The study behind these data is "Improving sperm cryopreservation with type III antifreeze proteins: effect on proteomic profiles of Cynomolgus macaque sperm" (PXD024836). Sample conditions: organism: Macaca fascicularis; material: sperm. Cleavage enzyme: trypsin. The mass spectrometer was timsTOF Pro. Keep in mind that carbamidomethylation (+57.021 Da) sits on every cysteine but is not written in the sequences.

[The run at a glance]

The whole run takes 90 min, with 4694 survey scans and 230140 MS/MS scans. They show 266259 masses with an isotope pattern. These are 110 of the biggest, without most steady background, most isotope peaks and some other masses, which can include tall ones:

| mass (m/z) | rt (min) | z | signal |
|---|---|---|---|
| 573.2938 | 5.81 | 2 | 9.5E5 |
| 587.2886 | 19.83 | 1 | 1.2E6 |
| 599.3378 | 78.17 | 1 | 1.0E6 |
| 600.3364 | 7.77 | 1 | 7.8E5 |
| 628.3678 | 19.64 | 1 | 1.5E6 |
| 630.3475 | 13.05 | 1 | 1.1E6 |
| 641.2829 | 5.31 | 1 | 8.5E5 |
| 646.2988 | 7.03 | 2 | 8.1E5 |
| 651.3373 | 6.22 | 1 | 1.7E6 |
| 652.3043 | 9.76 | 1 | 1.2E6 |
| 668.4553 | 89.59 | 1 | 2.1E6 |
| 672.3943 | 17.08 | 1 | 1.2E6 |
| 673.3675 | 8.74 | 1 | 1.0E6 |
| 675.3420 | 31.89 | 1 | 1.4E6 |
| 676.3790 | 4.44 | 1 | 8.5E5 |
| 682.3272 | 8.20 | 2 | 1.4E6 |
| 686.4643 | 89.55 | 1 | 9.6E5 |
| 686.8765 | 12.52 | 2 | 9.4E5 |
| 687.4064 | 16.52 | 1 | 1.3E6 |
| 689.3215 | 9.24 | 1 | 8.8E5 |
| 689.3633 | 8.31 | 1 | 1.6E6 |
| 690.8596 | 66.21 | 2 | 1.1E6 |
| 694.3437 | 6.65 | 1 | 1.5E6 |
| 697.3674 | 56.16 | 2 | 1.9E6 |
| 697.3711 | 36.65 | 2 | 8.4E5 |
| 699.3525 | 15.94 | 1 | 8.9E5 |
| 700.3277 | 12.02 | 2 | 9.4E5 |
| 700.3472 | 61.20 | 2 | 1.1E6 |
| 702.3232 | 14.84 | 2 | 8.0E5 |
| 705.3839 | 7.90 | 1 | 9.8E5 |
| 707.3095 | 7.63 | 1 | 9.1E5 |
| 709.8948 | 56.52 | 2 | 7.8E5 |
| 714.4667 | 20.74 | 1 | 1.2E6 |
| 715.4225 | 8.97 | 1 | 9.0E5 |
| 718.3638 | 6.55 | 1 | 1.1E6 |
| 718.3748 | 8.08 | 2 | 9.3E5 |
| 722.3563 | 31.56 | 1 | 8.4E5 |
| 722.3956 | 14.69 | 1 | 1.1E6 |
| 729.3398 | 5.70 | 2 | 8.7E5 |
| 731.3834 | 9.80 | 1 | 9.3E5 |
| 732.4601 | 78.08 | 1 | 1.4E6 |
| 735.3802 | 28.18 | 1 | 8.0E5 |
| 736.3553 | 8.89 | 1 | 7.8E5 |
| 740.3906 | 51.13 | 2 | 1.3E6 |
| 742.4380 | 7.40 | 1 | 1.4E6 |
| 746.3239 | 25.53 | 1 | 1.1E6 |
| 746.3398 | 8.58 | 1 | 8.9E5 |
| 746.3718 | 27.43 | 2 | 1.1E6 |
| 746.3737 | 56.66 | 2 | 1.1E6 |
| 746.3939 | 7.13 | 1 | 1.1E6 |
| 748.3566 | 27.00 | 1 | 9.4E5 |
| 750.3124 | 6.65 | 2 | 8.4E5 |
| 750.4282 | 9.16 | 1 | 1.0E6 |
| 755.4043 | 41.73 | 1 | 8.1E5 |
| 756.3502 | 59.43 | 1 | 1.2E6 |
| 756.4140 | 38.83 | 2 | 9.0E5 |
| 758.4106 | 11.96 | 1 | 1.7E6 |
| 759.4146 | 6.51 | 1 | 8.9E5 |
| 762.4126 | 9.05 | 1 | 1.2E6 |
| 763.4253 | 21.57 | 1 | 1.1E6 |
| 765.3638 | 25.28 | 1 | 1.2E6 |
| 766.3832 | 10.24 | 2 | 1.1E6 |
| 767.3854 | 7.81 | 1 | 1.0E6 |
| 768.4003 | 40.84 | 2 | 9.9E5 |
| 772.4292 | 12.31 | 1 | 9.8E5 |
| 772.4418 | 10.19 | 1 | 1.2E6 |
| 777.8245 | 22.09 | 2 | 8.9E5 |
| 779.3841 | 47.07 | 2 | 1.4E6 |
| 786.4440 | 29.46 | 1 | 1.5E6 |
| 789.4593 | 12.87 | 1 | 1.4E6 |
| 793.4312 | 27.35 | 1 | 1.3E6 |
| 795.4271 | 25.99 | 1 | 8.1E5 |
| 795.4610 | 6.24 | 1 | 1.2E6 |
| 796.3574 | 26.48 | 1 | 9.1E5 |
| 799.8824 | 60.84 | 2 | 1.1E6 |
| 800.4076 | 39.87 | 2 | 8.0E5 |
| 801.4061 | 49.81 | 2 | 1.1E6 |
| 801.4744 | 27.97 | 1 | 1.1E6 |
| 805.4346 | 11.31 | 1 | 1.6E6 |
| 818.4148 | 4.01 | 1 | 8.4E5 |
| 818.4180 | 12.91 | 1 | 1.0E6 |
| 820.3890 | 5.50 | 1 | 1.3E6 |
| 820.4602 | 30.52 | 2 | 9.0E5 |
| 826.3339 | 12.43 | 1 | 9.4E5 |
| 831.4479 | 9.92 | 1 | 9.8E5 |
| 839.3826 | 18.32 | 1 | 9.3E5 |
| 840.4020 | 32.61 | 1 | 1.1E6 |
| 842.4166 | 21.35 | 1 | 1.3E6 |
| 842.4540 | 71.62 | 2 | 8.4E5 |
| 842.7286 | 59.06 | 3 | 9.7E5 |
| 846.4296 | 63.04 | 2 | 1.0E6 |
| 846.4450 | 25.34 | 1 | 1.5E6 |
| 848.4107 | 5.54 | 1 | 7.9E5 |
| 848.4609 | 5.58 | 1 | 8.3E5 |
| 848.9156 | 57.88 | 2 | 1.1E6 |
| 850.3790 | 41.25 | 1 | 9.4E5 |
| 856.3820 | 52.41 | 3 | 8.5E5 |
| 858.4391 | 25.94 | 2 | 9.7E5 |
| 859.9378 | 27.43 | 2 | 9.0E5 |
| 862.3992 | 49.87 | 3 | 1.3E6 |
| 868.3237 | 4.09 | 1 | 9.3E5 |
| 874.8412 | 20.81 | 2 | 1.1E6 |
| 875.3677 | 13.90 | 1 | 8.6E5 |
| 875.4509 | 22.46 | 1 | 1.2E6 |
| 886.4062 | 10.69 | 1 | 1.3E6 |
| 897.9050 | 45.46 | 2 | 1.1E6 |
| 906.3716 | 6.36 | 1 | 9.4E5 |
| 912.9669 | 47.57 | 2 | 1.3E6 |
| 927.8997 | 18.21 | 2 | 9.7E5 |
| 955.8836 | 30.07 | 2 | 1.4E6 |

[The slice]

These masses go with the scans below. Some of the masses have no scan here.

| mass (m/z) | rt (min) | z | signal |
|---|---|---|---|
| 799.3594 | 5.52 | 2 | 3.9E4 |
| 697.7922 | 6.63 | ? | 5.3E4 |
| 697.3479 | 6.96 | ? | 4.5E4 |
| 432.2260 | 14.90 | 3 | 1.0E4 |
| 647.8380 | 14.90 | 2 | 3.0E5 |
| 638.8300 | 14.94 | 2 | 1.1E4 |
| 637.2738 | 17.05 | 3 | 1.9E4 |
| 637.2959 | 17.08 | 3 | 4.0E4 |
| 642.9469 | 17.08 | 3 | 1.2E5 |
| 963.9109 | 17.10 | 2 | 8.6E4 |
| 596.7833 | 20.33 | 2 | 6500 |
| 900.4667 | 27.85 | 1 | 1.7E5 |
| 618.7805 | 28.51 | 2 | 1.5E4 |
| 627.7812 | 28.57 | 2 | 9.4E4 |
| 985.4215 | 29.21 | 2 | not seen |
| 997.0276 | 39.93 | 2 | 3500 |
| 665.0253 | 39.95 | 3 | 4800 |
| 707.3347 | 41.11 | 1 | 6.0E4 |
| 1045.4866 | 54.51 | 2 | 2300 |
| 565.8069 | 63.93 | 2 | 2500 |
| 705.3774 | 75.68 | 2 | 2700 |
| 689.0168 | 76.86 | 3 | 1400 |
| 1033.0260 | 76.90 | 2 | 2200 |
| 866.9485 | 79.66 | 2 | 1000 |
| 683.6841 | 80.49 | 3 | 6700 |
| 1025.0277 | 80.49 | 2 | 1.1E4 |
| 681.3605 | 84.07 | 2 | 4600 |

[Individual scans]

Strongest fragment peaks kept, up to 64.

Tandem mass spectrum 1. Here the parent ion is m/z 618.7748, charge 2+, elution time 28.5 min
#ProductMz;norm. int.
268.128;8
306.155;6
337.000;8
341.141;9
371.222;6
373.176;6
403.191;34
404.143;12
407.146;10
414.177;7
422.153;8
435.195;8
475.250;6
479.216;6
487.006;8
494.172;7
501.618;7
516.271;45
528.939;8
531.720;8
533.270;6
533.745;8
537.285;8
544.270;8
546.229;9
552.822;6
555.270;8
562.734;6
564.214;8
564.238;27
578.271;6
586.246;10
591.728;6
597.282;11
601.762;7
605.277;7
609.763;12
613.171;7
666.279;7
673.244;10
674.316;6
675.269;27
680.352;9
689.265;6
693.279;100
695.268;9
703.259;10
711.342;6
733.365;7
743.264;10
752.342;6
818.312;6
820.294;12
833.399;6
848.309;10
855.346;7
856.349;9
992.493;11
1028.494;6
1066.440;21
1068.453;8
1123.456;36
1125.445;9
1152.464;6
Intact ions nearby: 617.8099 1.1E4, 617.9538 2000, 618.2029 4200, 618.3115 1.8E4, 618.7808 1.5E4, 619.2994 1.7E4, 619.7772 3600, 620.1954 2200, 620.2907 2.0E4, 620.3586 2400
Sequences that fit:
  LGD[-18.0106]LYEEEMR [strong]
Assigned peaks:
ion	m/z
b(3)	268.128
y(2)	306.155
internal YEE-H2O	404.143
internal YEE	422.153
y(3)	435.195
b(5)	544.270
y(4)-H2O	546.229
y(4)	564.238
parent-H2O^2+	609.763
y(5)-H2O	675.269
y(5)	693.279
y(6)	856.349
y(8)	1066.440
y(9)	1123.456

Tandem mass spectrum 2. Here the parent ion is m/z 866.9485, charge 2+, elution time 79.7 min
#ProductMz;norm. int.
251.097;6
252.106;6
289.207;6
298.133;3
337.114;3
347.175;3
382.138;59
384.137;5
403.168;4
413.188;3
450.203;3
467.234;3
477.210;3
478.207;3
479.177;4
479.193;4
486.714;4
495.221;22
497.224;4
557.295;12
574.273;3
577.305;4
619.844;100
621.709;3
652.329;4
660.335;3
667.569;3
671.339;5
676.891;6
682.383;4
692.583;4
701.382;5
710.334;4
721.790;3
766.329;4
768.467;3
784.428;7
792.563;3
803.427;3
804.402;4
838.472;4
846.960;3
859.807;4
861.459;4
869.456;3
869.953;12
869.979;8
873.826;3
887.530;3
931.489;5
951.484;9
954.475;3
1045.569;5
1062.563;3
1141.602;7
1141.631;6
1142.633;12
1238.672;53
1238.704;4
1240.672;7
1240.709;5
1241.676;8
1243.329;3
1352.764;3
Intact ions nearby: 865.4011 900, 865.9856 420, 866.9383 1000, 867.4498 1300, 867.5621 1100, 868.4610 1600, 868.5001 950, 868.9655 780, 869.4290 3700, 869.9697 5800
Sequences that fit:
  SYMLPPLFLNPGDLR [very strong]
Assigned peaks:
ion	m/z
b(2)	251.097
b(3)	382.138
b(4)-H2O	477.210
b(4)	495.221
y(5)	557.295
b(5)-H2O	574.273
y(11)^2+	619.844
y(6)	671.339
internal PPLFLN	682.383
y(7)	784.428
y(8)	931.489
b(9)	1062.563
y(10)	1141.631
y(11)	1238.704

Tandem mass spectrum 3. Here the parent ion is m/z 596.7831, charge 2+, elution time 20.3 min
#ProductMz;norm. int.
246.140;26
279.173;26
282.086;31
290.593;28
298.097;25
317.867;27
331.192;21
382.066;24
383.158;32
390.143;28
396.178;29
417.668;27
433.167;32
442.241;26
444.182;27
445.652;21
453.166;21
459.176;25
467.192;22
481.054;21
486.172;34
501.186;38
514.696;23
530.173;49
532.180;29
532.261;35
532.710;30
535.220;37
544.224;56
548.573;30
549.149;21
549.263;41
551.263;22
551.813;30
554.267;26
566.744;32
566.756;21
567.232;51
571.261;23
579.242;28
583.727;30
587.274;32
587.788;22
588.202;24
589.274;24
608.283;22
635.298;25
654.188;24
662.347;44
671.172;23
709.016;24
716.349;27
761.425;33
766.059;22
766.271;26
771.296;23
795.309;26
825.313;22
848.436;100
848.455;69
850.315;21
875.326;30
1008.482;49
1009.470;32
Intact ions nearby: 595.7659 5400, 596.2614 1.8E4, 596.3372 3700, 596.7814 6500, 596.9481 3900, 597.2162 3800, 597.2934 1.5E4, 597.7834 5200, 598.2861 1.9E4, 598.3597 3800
Sequences that fit:
  SPCSVLSPMSK [strong]
Assigned peaks:
ion	m/z
y(5)	549.263
parent-H2O^2+	587.788
y(6)	662.347
y(7)	761.425
y(8)	848.455
y(9)	1008.482

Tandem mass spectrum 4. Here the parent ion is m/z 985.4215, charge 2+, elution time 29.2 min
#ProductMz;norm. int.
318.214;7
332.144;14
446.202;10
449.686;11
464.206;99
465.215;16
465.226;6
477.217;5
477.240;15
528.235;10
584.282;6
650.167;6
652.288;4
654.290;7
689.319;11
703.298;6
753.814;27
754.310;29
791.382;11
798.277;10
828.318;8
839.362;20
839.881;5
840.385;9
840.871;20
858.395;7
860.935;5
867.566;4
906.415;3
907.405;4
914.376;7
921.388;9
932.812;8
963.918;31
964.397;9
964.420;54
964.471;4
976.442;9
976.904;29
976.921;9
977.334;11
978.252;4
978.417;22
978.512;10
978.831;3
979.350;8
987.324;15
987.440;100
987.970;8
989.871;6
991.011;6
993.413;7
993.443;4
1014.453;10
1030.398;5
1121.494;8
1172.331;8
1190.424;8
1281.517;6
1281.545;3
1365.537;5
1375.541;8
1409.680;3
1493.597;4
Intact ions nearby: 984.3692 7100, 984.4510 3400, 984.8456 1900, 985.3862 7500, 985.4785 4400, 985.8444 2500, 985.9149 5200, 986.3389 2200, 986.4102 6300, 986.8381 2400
Sequences that fit:
  YEK[+43.0058]PQCQSDWQCLGK [strong]
Assigned peaks:
ion	m/z
b(3)-H2O	446.202
b(3)	464.206
y(4)	477.240
b(5)	689.319
y(12)^2+	753.814
y(12)^2+ isotope	754.310
y(6)	791.382
y(13)^2+	839.362
y(7)	906.415
parent-H2O^2+	976.442
parent-NH3^2+	976.921
y(8)	993.443
y(9)	1121.494
y(10)	1281.545
b(10)	1365.537
b(11)	1493.597

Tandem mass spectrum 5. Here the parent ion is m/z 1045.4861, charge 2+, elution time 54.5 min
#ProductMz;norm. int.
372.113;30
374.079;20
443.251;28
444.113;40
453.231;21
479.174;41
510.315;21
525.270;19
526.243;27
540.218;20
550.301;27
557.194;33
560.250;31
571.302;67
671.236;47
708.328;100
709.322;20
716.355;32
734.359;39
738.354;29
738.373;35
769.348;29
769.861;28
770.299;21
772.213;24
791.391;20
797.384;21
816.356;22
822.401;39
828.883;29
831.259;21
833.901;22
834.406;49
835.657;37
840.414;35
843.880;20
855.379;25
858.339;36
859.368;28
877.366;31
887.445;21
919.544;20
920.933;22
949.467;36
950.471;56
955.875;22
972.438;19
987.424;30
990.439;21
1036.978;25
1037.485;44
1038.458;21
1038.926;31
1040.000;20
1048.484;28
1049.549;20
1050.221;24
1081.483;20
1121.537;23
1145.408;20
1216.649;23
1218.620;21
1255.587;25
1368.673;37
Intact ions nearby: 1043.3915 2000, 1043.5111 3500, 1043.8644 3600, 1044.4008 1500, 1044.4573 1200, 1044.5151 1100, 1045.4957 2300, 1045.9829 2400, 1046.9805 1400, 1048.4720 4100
Sequences that fit:
  ISEIQYGDTLLSTYDDEK [weak]
Assigned peaks:
ion	m/z
b(4)	443.251
b(5)	571.302
b(6)-H2O	716.355
b(6)	734.359
b(7)	791.391
b(9)-NH3	990.439
parent-NH3^2+	1036.978
parent-NH3^2+ isotope	1037.485

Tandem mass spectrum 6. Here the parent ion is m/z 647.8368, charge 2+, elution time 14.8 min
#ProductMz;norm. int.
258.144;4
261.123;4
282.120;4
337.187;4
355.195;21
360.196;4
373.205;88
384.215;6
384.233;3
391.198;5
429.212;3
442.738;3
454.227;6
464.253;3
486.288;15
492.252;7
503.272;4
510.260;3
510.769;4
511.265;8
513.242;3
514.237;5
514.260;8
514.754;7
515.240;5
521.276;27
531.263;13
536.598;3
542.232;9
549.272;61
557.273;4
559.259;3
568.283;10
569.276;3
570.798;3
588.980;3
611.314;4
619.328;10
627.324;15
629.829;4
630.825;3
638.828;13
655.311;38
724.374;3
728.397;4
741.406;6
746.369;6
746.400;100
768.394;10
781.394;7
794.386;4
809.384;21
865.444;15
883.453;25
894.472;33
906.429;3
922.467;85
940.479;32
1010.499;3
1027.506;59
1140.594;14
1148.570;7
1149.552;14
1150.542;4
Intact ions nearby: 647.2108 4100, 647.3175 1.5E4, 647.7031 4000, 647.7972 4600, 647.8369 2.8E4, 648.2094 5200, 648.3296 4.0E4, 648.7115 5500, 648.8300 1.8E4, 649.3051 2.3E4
Sequences that fit:
  GPISGHPYLPEK [very strong]
Assigned peaks:
ion	m/z
y(2)-H2O	258.144
internal PY	261.123
b(4)-H2O	337.187
b(4)	355.195
y(3)	373.205
y(4)	486.288
internal PISGH	492.252
b(10)^2+	510.260
internal HPYL	511.265
y(9)^2+	514.260
a(6)	521.276
b(6)-H2O	531.263
b(6)	549.272
y(10)^2+	570.798
y(11)^2+	619.328
parent-H2O^2+	638.828
y(6)-H2O	728.397
y(6)	746.400
a(8)	781.394
b(8)	809.384
y(7)-H2O	865.444
y(7)	883.453
a(9)	894.472
b(9)	922.467
y(8)	940.479
y(9)	1027.506
y(10)	1140.594
b(11)	1148.570

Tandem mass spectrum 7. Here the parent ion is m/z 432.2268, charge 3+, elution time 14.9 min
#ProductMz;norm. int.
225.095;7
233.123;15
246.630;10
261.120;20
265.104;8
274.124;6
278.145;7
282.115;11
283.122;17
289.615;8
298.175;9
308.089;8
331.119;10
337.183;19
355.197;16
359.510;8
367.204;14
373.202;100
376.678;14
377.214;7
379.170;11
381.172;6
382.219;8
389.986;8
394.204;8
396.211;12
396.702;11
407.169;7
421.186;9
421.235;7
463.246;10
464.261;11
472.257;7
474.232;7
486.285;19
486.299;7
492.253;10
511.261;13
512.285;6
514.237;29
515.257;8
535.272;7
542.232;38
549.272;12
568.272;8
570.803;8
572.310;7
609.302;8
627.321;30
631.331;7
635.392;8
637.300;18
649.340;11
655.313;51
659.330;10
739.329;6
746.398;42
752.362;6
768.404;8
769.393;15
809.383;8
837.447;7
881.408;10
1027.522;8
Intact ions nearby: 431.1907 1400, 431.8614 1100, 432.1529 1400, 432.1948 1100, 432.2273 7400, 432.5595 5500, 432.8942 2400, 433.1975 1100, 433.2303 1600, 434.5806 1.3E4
Same neutral mass as scan 6, at another charge and at about the same time. Shared peaks include scan 6's b(4), b(6), b(8), y(3), y(4), y(6), y(9) and y(10)^2+.
Sequences that fit:
  GPISGHPYLPEK [very strong]
Assigned peaks:
ion	m/z
internal PIS	298.175
b(4)-H2O	337.183
b(4)	355.197
y(3)	373.202
internal SGHP	379.170
b(5)-H2O	394.204
y(4)	486.299
internal PISGH	492.253
internal HPYL	511.261
b(6)	549.272
y(10)^2+	570.803
y(5)-H2O	631.331
y(5)	649.340
y(6)	746.398
b(8)	809.383
y(9)	1027.522

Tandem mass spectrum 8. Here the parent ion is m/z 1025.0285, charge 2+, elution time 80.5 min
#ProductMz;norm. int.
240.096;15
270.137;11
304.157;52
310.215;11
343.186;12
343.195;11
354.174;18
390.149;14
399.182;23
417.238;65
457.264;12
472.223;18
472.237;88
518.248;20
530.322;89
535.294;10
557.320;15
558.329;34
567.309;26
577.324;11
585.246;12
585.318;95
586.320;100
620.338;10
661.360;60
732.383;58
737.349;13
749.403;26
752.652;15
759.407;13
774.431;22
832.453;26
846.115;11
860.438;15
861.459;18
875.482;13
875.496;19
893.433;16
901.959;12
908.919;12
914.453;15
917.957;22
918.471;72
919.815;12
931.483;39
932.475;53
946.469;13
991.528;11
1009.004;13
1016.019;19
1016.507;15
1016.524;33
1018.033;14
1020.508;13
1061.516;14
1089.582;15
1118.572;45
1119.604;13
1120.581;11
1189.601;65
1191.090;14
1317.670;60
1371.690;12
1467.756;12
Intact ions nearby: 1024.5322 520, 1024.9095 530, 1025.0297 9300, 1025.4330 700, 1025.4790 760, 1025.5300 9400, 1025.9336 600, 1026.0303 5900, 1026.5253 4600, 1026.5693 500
Sequences that fit:
  TLQEIFQAENTIMLLER [very strong]
Assigned peaks:
ion	m/z
y(2)	304.157
b(3)	343.195
y(3)	417.238
b(4)	472.237
y(4)	530.322
a(5)	557.320
b(5)-H2O	567.309
b(5)	585.318
y(5)	661.360
b(6)	732.383
y(6)	774.431
b(7)	860.438
y(7)	875.496
b(8)-NH3	914.453
y(15)^2+	917.957
b(8)	931.483
parent-H2O^2+	1016.019
parent-NH3^2+	1016.524
y(9)	1118.572
y(10)	1189.601
y(11)	1317.670

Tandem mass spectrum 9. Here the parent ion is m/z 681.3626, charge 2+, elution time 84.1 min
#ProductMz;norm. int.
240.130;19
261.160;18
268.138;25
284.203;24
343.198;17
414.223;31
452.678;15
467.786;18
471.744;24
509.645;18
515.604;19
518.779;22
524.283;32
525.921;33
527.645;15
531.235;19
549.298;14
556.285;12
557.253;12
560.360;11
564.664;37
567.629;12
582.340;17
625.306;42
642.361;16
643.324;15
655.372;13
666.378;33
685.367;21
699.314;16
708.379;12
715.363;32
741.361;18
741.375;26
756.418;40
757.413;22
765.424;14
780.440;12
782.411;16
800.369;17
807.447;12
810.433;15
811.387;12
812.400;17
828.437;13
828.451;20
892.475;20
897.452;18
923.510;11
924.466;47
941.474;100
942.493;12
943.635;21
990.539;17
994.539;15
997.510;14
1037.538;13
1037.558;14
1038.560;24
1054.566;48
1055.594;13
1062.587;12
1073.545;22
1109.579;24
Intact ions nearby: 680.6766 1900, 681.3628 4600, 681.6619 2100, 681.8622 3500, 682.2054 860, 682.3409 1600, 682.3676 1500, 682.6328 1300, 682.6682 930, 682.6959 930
Sequences that fit:
  LGTIEELANLAAF [weak]
Assigned peaks:
ion	m/z
b(6)	643.324
b(7)	756.418
b(9)-NH3	924.466
b(10)-NH3	1037.558
b(10)	1054.566
y(10)-NH3	1073.545

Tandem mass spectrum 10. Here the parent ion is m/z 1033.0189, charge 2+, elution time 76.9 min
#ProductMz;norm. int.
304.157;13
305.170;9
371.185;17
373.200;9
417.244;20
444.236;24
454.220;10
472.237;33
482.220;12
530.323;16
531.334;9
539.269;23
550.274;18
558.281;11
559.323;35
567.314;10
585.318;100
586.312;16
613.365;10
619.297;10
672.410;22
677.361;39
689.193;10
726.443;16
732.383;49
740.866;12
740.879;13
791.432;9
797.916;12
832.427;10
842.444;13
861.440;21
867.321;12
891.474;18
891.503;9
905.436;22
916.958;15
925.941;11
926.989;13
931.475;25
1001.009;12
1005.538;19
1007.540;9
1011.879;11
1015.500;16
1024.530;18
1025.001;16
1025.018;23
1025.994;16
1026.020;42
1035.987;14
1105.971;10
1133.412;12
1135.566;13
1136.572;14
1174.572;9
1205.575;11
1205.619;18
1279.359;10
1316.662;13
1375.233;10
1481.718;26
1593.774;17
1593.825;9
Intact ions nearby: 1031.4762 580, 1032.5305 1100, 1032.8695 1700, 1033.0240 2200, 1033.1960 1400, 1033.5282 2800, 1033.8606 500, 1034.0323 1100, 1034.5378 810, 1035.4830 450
Against scan 8, the neutral mass is about 15.98 Da heavier. Shared peaks include scan 8's b(4), b(5), b(6), b(8), y(2), y(3) and y(4).
Sequences that fit:
  TLQEIFQAENTIM[+15.9949]LLER [very strong]
Assigned peaks:
ion	m/z
y(2)	304.157
y(3)	417.244
b(4)	472.237
y(4)	530.323
b(5)-H2O	567.314
b(5)	585.318
y(5)-CH4SO	613.365
y(5)	677.361
y(6)-CH4SO	726.443
b(6)	732.383
y(12)^2+	740.879
b(7)-H2O	842.444
y(7)	891.503
y(15)-H2O^2+	916.958
b(8)	931.475
y(8)	1005.538
parent-NH3^2+	1024.530
b(10)	1174.572
y(10)	1205.619
y(11)-NH3	1316.662
y(13)	1593.825

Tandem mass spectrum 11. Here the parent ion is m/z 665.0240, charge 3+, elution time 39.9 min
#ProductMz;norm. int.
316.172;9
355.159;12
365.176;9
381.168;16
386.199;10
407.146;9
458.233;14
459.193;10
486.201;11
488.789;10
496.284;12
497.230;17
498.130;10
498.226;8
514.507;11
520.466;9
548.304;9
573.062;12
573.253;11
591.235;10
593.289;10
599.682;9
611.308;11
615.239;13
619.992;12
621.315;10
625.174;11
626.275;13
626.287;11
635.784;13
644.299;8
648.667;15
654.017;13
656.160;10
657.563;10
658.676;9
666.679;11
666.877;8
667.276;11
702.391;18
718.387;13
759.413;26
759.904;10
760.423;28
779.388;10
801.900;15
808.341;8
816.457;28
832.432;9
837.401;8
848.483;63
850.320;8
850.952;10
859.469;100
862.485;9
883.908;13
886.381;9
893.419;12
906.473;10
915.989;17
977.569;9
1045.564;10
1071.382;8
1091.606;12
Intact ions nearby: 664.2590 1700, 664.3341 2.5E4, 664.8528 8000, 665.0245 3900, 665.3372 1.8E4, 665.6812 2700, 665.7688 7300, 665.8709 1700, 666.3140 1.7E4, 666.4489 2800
Sequences that fit:
  FQSLNAEINKPGASYILK [strong]
Assigned peaks:
ion	m/z
internal SLNA	386.199
b(4)-H2O	458.233
y(9)^2+	488.789
b(6)-NH3	644.299
y(12)^2+	666.877
y(13)^2+	702.391
y(14)^2+	759.413
b(15)-H2O^2+	801.900
y(8)	848.483
y(16)-NH3^2+	850.952
y(16)^2+	859.469

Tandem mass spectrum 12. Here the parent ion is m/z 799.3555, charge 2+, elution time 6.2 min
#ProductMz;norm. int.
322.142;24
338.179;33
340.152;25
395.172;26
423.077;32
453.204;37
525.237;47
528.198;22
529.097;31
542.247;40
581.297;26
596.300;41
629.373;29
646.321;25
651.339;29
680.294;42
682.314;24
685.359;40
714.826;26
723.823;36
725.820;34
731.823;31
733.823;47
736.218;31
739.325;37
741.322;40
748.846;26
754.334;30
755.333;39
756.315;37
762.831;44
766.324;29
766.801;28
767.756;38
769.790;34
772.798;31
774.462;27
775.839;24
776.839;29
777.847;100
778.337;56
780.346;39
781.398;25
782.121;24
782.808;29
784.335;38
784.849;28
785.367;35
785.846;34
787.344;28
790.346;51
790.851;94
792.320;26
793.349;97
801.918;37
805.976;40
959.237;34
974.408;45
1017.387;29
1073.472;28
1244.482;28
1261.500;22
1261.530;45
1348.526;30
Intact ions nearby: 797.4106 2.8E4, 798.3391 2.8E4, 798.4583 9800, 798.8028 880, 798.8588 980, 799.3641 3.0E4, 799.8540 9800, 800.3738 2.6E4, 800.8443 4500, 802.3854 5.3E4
Sequences that fit:
  THTGQVYDDKDYR [moderate]
Assigned peaks:
ion	m/z
y(2)	338.179
y(3)	453.204
b(5)	525.237
y(4)	581.297
parent-H2O^2+	790.346
parent-NH3^2+	790.851
y(7)	974.408
y(8)	1073.472

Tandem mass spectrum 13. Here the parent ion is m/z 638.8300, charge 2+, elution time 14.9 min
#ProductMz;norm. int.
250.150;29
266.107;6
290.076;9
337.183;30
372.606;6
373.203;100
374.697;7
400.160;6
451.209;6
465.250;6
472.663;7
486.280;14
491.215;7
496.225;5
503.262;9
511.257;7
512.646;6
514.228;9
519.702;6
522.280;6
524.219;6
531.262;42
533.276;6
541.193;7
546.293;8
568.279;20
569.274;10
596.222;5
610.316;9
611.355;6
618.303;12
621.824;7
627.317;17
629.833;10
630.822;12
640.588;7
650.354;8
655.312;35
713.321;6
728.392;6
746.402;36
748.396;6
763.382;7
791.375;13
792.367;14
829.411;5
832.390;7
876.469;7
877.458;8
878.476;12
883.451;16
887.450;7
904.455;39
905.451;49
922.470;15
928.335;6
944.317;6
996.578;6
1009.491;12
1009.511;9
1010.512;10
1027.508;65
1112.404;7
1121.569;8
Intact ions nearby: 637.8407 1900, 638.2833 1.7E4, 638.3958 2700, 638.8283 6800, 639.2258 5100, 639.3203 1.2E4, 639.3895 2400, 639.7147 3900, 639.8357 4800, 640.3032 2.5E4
Sequences that fit: no confident match

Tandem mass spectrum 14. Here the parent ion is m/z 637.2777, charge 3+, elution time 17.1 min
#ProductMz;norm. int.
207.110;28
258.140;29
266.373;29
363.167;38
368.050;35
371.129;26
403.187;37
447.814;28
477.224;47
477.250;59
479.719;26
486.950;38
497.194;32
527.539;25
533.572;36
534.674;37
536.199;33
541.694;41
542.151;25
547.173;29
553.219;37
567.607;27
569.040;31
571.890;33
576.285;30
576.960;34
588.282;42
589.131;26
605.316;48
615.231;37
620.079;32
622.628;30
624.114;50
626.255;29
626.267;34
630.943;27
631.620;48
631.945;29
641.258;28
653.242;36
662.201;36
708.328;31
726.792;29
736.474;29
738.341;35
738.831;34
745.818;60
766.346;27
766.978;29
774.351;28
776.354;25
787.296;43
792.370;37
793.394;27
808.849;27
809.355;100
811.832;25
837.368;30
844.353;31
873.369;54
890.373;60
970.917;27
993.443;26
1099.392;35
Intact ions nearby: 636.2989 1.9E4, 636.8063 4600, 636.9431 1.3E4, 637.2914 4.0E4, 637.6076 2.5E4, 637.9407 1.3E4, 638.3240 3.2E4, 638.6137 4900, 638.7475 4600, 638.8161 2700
Sequences that fit: none found

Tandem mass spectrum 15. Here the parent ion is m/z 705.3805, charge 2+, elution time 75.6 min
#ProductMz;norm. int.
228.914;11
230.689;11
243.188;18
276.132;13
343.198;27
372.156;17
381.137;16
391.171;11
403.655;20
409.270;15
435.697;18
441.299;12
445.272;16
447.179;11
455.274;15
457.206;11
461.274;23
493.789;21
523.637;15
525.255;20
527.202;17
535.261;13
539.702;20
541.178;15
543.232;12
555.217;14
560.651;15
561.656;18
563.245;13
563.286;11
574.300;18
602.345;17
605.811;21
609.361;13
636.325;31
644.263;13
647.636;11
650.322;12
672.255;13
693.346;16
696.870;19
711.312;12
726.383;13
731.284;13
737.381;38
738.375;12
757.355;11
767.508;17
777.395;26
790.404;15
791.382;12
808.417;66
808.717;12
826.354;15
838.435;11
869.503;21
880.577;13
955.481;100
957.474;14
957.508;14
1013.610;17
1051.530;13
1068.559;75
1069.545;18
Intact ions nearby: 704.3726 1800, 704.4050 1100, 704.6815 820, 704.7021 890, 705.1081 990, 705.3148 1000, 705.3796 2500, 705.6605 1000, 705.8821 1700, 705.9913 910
Sequences that fit:
  DLILFATFNEVK [strong]
Assigned peaks:
ion	m/z
b(4)	455.274
b(5)	602.345
y(5)	636.325
parent-NH3^2+	696.870
y(6)	737.381
y(7)-H2O	790.404
y(7)-NH3	791.382
y(7)	808.417
y(8)	955.481
y(9)-NH3	1051.530
y(9)	1068.559

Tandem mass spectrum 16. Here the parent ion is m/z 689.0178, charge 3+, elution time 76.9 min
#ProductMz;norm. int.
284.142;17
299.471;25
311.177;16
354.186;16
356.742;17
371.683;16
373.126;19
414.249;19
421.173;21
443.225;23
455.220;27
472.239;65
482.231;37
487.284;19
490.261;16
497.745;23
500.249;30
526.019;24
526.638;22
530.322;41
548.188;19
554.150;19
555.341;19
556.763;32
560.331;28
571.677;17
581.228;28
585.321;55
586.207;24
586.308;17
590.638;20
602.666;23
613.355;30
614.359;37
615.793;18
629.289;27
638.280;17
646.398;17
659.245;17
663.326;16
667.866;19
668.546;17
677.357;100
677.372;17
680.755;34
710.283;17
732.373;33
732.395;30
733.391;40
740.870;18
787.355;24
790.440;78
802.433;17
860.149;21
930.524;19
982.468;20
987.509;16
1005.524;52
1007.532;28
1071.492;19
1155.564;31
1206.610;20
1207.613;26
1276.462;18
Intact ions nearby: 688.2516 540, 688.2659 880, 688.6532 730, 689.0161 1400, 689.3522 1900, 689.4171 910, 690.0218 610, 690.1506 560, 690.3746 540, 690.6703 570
Same neutral mass as scan 10, at another charge and at about the same time. Recurring here: scan 10's b(4), b(5), b(6), y(4), y(5), y(8) and y(12)^2+.
Sequences that fit:
  TLQEIFQAENTIM[+15.9949]LLER [strong]
Assigned peaks:
ion	m/z
b(4)-NH3	455.220
b(4)	472.239
y(4)	530.322
b(5)	585.321
y(5)	677.372
y(12)-NH3^2+	732.373
b(6)	732.395
y(12)^2+	740.870
y(6)	790.440
y(8)-H2O	987.509
y(8)	1005.524

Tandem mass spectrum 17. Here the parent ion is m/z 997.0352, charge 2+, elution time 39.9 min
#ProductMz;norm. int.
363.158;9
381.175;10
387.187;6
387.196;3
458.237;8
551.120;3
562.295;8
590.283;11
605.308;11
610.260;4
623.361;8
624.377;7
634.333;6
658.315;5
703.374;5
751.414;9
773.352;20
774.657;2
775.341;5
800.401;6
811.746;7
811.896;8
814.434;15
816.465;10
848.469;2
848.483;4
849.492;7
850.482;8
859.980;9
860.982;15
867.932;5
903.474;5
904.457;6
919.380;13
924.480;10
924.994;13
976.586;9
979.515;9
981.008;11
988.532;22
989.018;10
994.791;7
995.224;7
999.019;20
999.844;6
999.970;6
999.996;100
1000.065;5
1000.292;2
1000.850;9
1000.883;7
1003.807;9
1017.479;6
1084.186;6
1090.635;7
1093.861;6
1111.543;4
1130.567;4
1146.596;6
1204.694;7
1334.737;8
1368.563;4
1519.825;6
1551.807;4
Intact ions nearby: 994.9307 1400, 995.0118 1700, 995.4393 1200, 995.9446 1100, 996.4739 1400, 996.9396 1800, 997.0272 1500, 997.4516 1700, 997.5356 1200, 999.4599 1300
Sequences that fit:
  FQSLNAEINKPGASYILK [weak]
Assigned peaks:
ion	m/z
b(4)-H2O	458.237
b(5)	590.283
b(7)-NH3	773.352
y(8)	848.483
y(16)-H2O^2+	850.482
b(8)	903.474
y(9)	976.586
parent-NH3^2+	988.532
y(10)	1090.635

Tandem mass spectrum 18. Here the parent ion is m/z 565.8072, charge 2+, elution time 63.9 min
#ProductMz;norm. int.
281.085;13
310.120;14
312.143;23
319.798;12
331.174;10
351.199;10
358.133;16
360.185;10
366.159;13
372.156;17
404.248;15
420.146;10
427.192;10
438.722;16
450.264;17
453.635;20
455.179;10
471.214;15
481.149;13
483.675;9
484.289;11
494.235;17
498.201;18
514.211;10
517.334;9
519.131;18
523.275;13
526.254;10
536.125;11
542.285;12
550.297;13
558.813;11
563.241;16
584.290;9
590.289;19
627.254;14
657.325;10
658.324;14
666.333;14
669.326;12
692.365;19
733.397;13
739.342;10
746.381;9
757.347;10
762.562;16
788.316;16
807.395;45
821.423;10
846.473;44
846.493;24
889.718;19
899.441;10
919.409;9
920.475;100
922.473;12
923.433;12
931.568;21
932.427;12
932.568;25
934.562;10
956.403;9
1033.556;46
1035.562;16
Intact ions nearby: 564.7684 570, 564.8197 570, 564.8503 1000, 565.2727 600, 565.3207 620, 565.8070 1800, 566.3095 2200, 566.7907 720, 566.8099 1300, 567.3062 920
Sequences that fit:
  PLLDNQVGFK [very strong]
Assigned peaks:
ion	m/z
y(3)	351.199
internal DNQ	358.133
y(4)	450.264
internal LDNQ	471.214
y(6)	692.365
y(7)	807.395
y(8)	920.475
y(9)	1033.556

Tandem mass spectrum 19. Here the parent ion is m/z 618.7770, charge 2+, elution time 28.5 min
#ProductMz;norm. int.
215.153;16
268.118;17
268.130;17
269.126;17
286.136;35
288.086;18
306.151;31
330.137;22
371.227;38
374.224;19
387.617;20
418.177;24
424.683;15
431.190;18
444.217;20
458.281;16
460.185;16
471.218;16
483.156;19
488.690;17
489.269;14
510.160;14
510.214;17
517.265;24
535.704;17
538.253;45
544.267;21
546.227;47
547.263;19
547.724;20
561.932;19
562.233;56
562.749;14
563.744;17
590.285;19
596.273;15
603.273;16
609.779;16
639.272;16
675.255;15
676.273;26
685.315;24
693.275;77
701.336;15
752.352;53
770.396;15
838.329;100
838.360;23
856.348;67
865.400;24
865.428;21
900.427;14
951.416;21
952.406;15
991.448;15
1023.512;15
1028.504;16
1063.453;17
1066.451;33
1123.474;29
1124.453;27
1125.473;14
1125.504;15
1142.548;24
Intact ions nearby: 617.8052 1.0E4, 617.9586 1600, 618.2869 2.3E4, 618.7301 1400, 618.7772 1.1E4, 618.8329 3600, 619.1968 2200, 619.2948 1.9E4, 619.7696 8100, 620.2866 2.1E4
Sequences that fit: no peptide assigned

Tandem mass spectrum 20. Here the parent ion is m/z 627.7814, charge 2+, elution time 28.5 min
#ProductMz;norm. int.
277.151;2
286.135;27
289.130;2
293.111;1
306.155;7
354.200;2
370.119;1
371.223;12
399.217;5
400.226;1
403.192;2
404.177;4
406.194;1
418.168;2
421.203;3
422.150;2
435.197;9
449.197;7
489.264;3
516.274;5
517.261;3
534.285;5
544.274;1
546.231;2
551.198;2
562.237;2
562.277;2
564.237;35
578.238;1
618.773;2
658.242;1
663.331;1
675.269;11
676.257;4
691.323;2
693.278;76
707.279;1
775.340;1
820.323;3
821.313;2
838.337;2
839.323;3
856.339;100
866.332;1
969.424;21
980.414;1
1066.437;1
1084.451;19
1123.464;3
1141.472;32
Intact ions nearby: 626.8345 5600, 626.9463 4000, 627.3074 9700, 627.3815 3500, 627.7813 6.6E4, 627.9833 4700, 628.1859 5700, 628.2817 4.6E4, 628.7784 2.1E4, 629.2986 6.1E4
Against scan 1, this peptide measures about 18.01 Da heavier. The peaks in common include scan 1's y(2), y(3), y(4), y(5) and y(6). Moved by the same mass: that scan's b(3) to 286.135, b(5) to 562.277, y(8) to 1084.451, y(9) to 1141.472.
Sequences that fit:
  LGDLYEEEMR [very strong]
Assigned peaks:
ion	m/z
internal LY	277.151
b(3)	286.135
y(2)-NH3	289.130
internal YE	293.111
y(2)	306.155
a(4)	371.223
b(4)	399.217
internal LYE	406.194
y(3)-NH3	418.168
internal YEE	422.150
y(3)	435.197
internal GDLY	449.197
a(5)	534.285
b(5)-H2O	544.274
y(4)-H2O	546.231
y(9)-H2O^2+	562.237
b(5)	562.277
y(4)	564.237
parent-H2O^2+	618.773
a(6)	663.331
y(5)-H2O	675.269
y(5)-NH3	676.257
b(6)	691.323
y(5)	693.278
y(6)-H2O	838.337
y(6)-NH3	839.323
y(6)	856.339
y(7)	969.424
y(8)-H2O	1066.437
y(8)	1084.451
y(9)-H2O	1123.464
y(9)	1141.472

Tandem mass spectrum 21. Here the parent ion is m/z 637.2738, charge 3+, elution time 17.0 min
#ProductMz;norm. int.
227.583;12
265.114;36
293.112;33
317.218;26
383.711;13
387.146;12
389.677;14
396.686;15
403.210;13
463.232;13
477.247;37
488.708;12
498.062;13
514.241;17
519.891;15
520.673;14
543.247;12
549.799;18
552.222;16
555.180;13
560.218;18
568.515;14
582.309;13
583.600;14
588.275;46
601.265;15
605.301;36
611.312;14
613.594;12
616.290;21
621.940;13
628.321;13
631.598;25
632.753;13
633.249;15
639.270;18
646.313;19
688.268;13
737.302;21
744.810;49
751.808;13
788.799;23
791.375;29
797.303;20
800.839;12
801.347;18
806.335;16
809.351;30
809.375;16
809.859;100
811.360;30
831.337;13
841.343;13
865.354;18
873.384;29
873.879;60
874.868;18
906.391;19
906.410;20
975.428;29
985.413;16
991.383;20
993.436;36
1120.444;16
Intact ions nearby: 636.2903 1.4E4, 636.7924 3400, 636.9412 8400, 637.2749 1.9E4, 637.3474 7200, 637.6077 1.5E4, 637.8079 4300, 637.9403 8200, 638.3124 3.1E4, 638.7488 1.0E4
Relative to scan 4, this peptide measures about 60.03 Da lighter. Recurring here: scan 4's y(4), y(6), y(7) and y(8). Shifted by that mass, divided by the ion's charge: scan 4's y(13)^2+ to 809.351.
Sequences that fit:
  YEKPQCQ[-17.0265]SDWQCLGK [strong]
Assigned peaks:
ion	m/z
a(2)	265.114
b(2)	293.112
y(3)	317.218
y(4)	477.247
y(8)-NH3^2+	488.708
internal KPQC	514.241
b(9)^2+	560.218
y(5)-NH3	588.275
y(5)	605.301
parent-NH3^3+	631.598
y(10)^2+	632.753
b(5)	646.313
y(11)-NH3^2+	688.268
b(12)-NH3^2+	788.799
y(6)	791.375
b(12)^2+	797.303
y(13)-NH3^2+	800.839
y(13)-NH3^2+ isotope	801.347
b(6)	806.335
y(13)^2+	809.351
y(14)-NH3^2+	865.354
y(14)^2+	873.879
y(7)	906.410
y(8)-H2O	975.428
y(8)	993.436

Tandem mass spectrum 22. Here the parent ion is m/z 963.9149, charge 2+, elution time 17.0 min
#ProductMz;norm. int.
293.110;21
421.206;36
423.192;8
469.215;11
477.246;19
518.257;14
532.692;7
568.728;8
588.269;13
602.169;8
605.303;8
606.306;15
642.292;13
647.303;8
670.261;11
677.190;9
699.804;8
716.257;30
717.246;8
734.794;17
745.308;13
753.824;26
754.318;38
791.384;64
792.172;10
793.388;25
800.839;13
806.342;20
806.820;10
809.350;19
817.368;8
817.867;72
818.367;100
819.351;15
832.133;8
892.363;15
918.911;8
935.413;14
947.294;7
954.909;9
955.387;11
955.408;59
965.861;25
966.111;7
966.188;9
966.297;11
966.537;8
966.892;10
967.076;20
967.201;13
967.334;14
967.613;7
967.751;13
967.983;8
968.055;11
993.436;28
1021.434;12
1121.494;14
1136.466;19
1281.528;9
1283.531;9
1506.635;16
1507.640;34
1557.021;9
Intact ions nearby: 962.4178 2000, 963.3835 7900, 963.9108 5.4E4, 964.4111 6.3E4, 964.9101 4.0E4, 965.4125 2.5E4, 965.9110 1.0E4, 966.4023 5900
Against scan 21, the neutral mass is about 17.02 Da heavier. The peaks in common include that scan's b(2), b(6), y(4), y(5), y(6) and y(8). Moved by the same mass, divided by the ion's charge: scan 21's b(9)^2+ to 568.728, y(13)^2+ to 817.867.
Sequences that fit:
  YEKPQCQSDWQCLGK [very strong]
Assigned peaks:
ion	m/z
b(2)	293.110
b(3)	421.206
y(4)	477.246
b(4)	518.257
b(9)^2+	568.728
y(5)-NH3	588.269
y(5)	605.303
internal PQCQSD	716.257
y(12)-NH3^2+	745.308
y(12)^2+	753.824
y(6)	791.384
b(6)	806.342
y(13)-NH3^2+	809.350
y(13)^2+	817.867
y(13)^2+ isotope	818.367
parent-H2O^2+	954.909
parent-NH3^2+	955.408
y(8)	993.436
b(8)	1021.434
y(9)	1121.494
b(9)	1136.466
y(10)	1281.528
y(12)	1506.635

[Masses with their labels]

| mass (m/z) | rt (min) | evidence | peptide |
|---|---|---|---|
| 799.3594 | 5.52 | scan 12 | THTGQVYDDKDYR (uncertain) |
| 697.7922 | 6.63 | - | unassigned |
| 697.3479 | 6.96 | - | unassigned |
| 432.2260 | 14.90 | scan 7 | GPISGHPYLPEK |
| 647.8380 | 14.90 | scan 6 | GPISGHPYLPEK |
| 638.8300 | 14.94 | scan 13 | unassigned |
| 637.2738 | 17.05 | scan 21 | YEKPQCQ[-17.0265]SDWQCLGK |
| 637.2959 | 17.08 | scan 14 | unassigned |
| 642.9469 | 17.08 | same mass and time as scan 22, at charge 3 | YEKPQCQSDWQCLGK |
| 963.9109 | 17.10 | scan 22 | YEKPQCQSDWQCLGK |
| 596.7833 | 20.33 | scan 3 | SPCSVLSPMSK |
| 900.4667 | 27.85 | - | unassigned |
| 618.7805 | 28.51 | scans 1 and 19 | LGD[-18.0106]LYEEEMR |
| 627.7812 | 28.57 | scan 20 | LGDLYEEEMR |
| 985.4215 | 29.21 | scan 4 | YEK[+43.0058]PQCQSDWQCLGK |
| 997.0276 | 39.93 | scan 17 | FQSLNAEINKPGASYILK (uncertain) |
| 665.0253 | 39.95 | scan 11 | FQSLNAEINKPGASYILK |
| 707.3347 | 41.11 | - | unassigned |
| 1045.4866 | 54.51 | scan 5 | ISEIQYGDTLLSTYDDEK (uncertain) |
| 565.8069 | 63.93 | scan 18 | PLLDNQVGFK |
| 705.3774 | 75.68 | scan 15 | DLILFATFNEVK |
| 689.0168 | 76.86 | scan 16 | TLQEIFQAENTIM[+15.9949]LLER |
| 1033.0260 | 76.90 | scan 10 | TLQEIFQAENTIM[+15.9949]LLER |
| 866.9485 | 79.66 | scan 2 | SYMLPPLFLNPGDLR |
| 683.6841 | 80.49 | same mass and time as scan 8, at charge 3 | TLQEIFQAENTIMLLER |
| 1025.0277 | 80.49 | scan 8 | TLQEIFQAENTIMLLER |
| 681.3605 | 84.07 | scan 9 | LGTIEELANLAAF (only a guess) |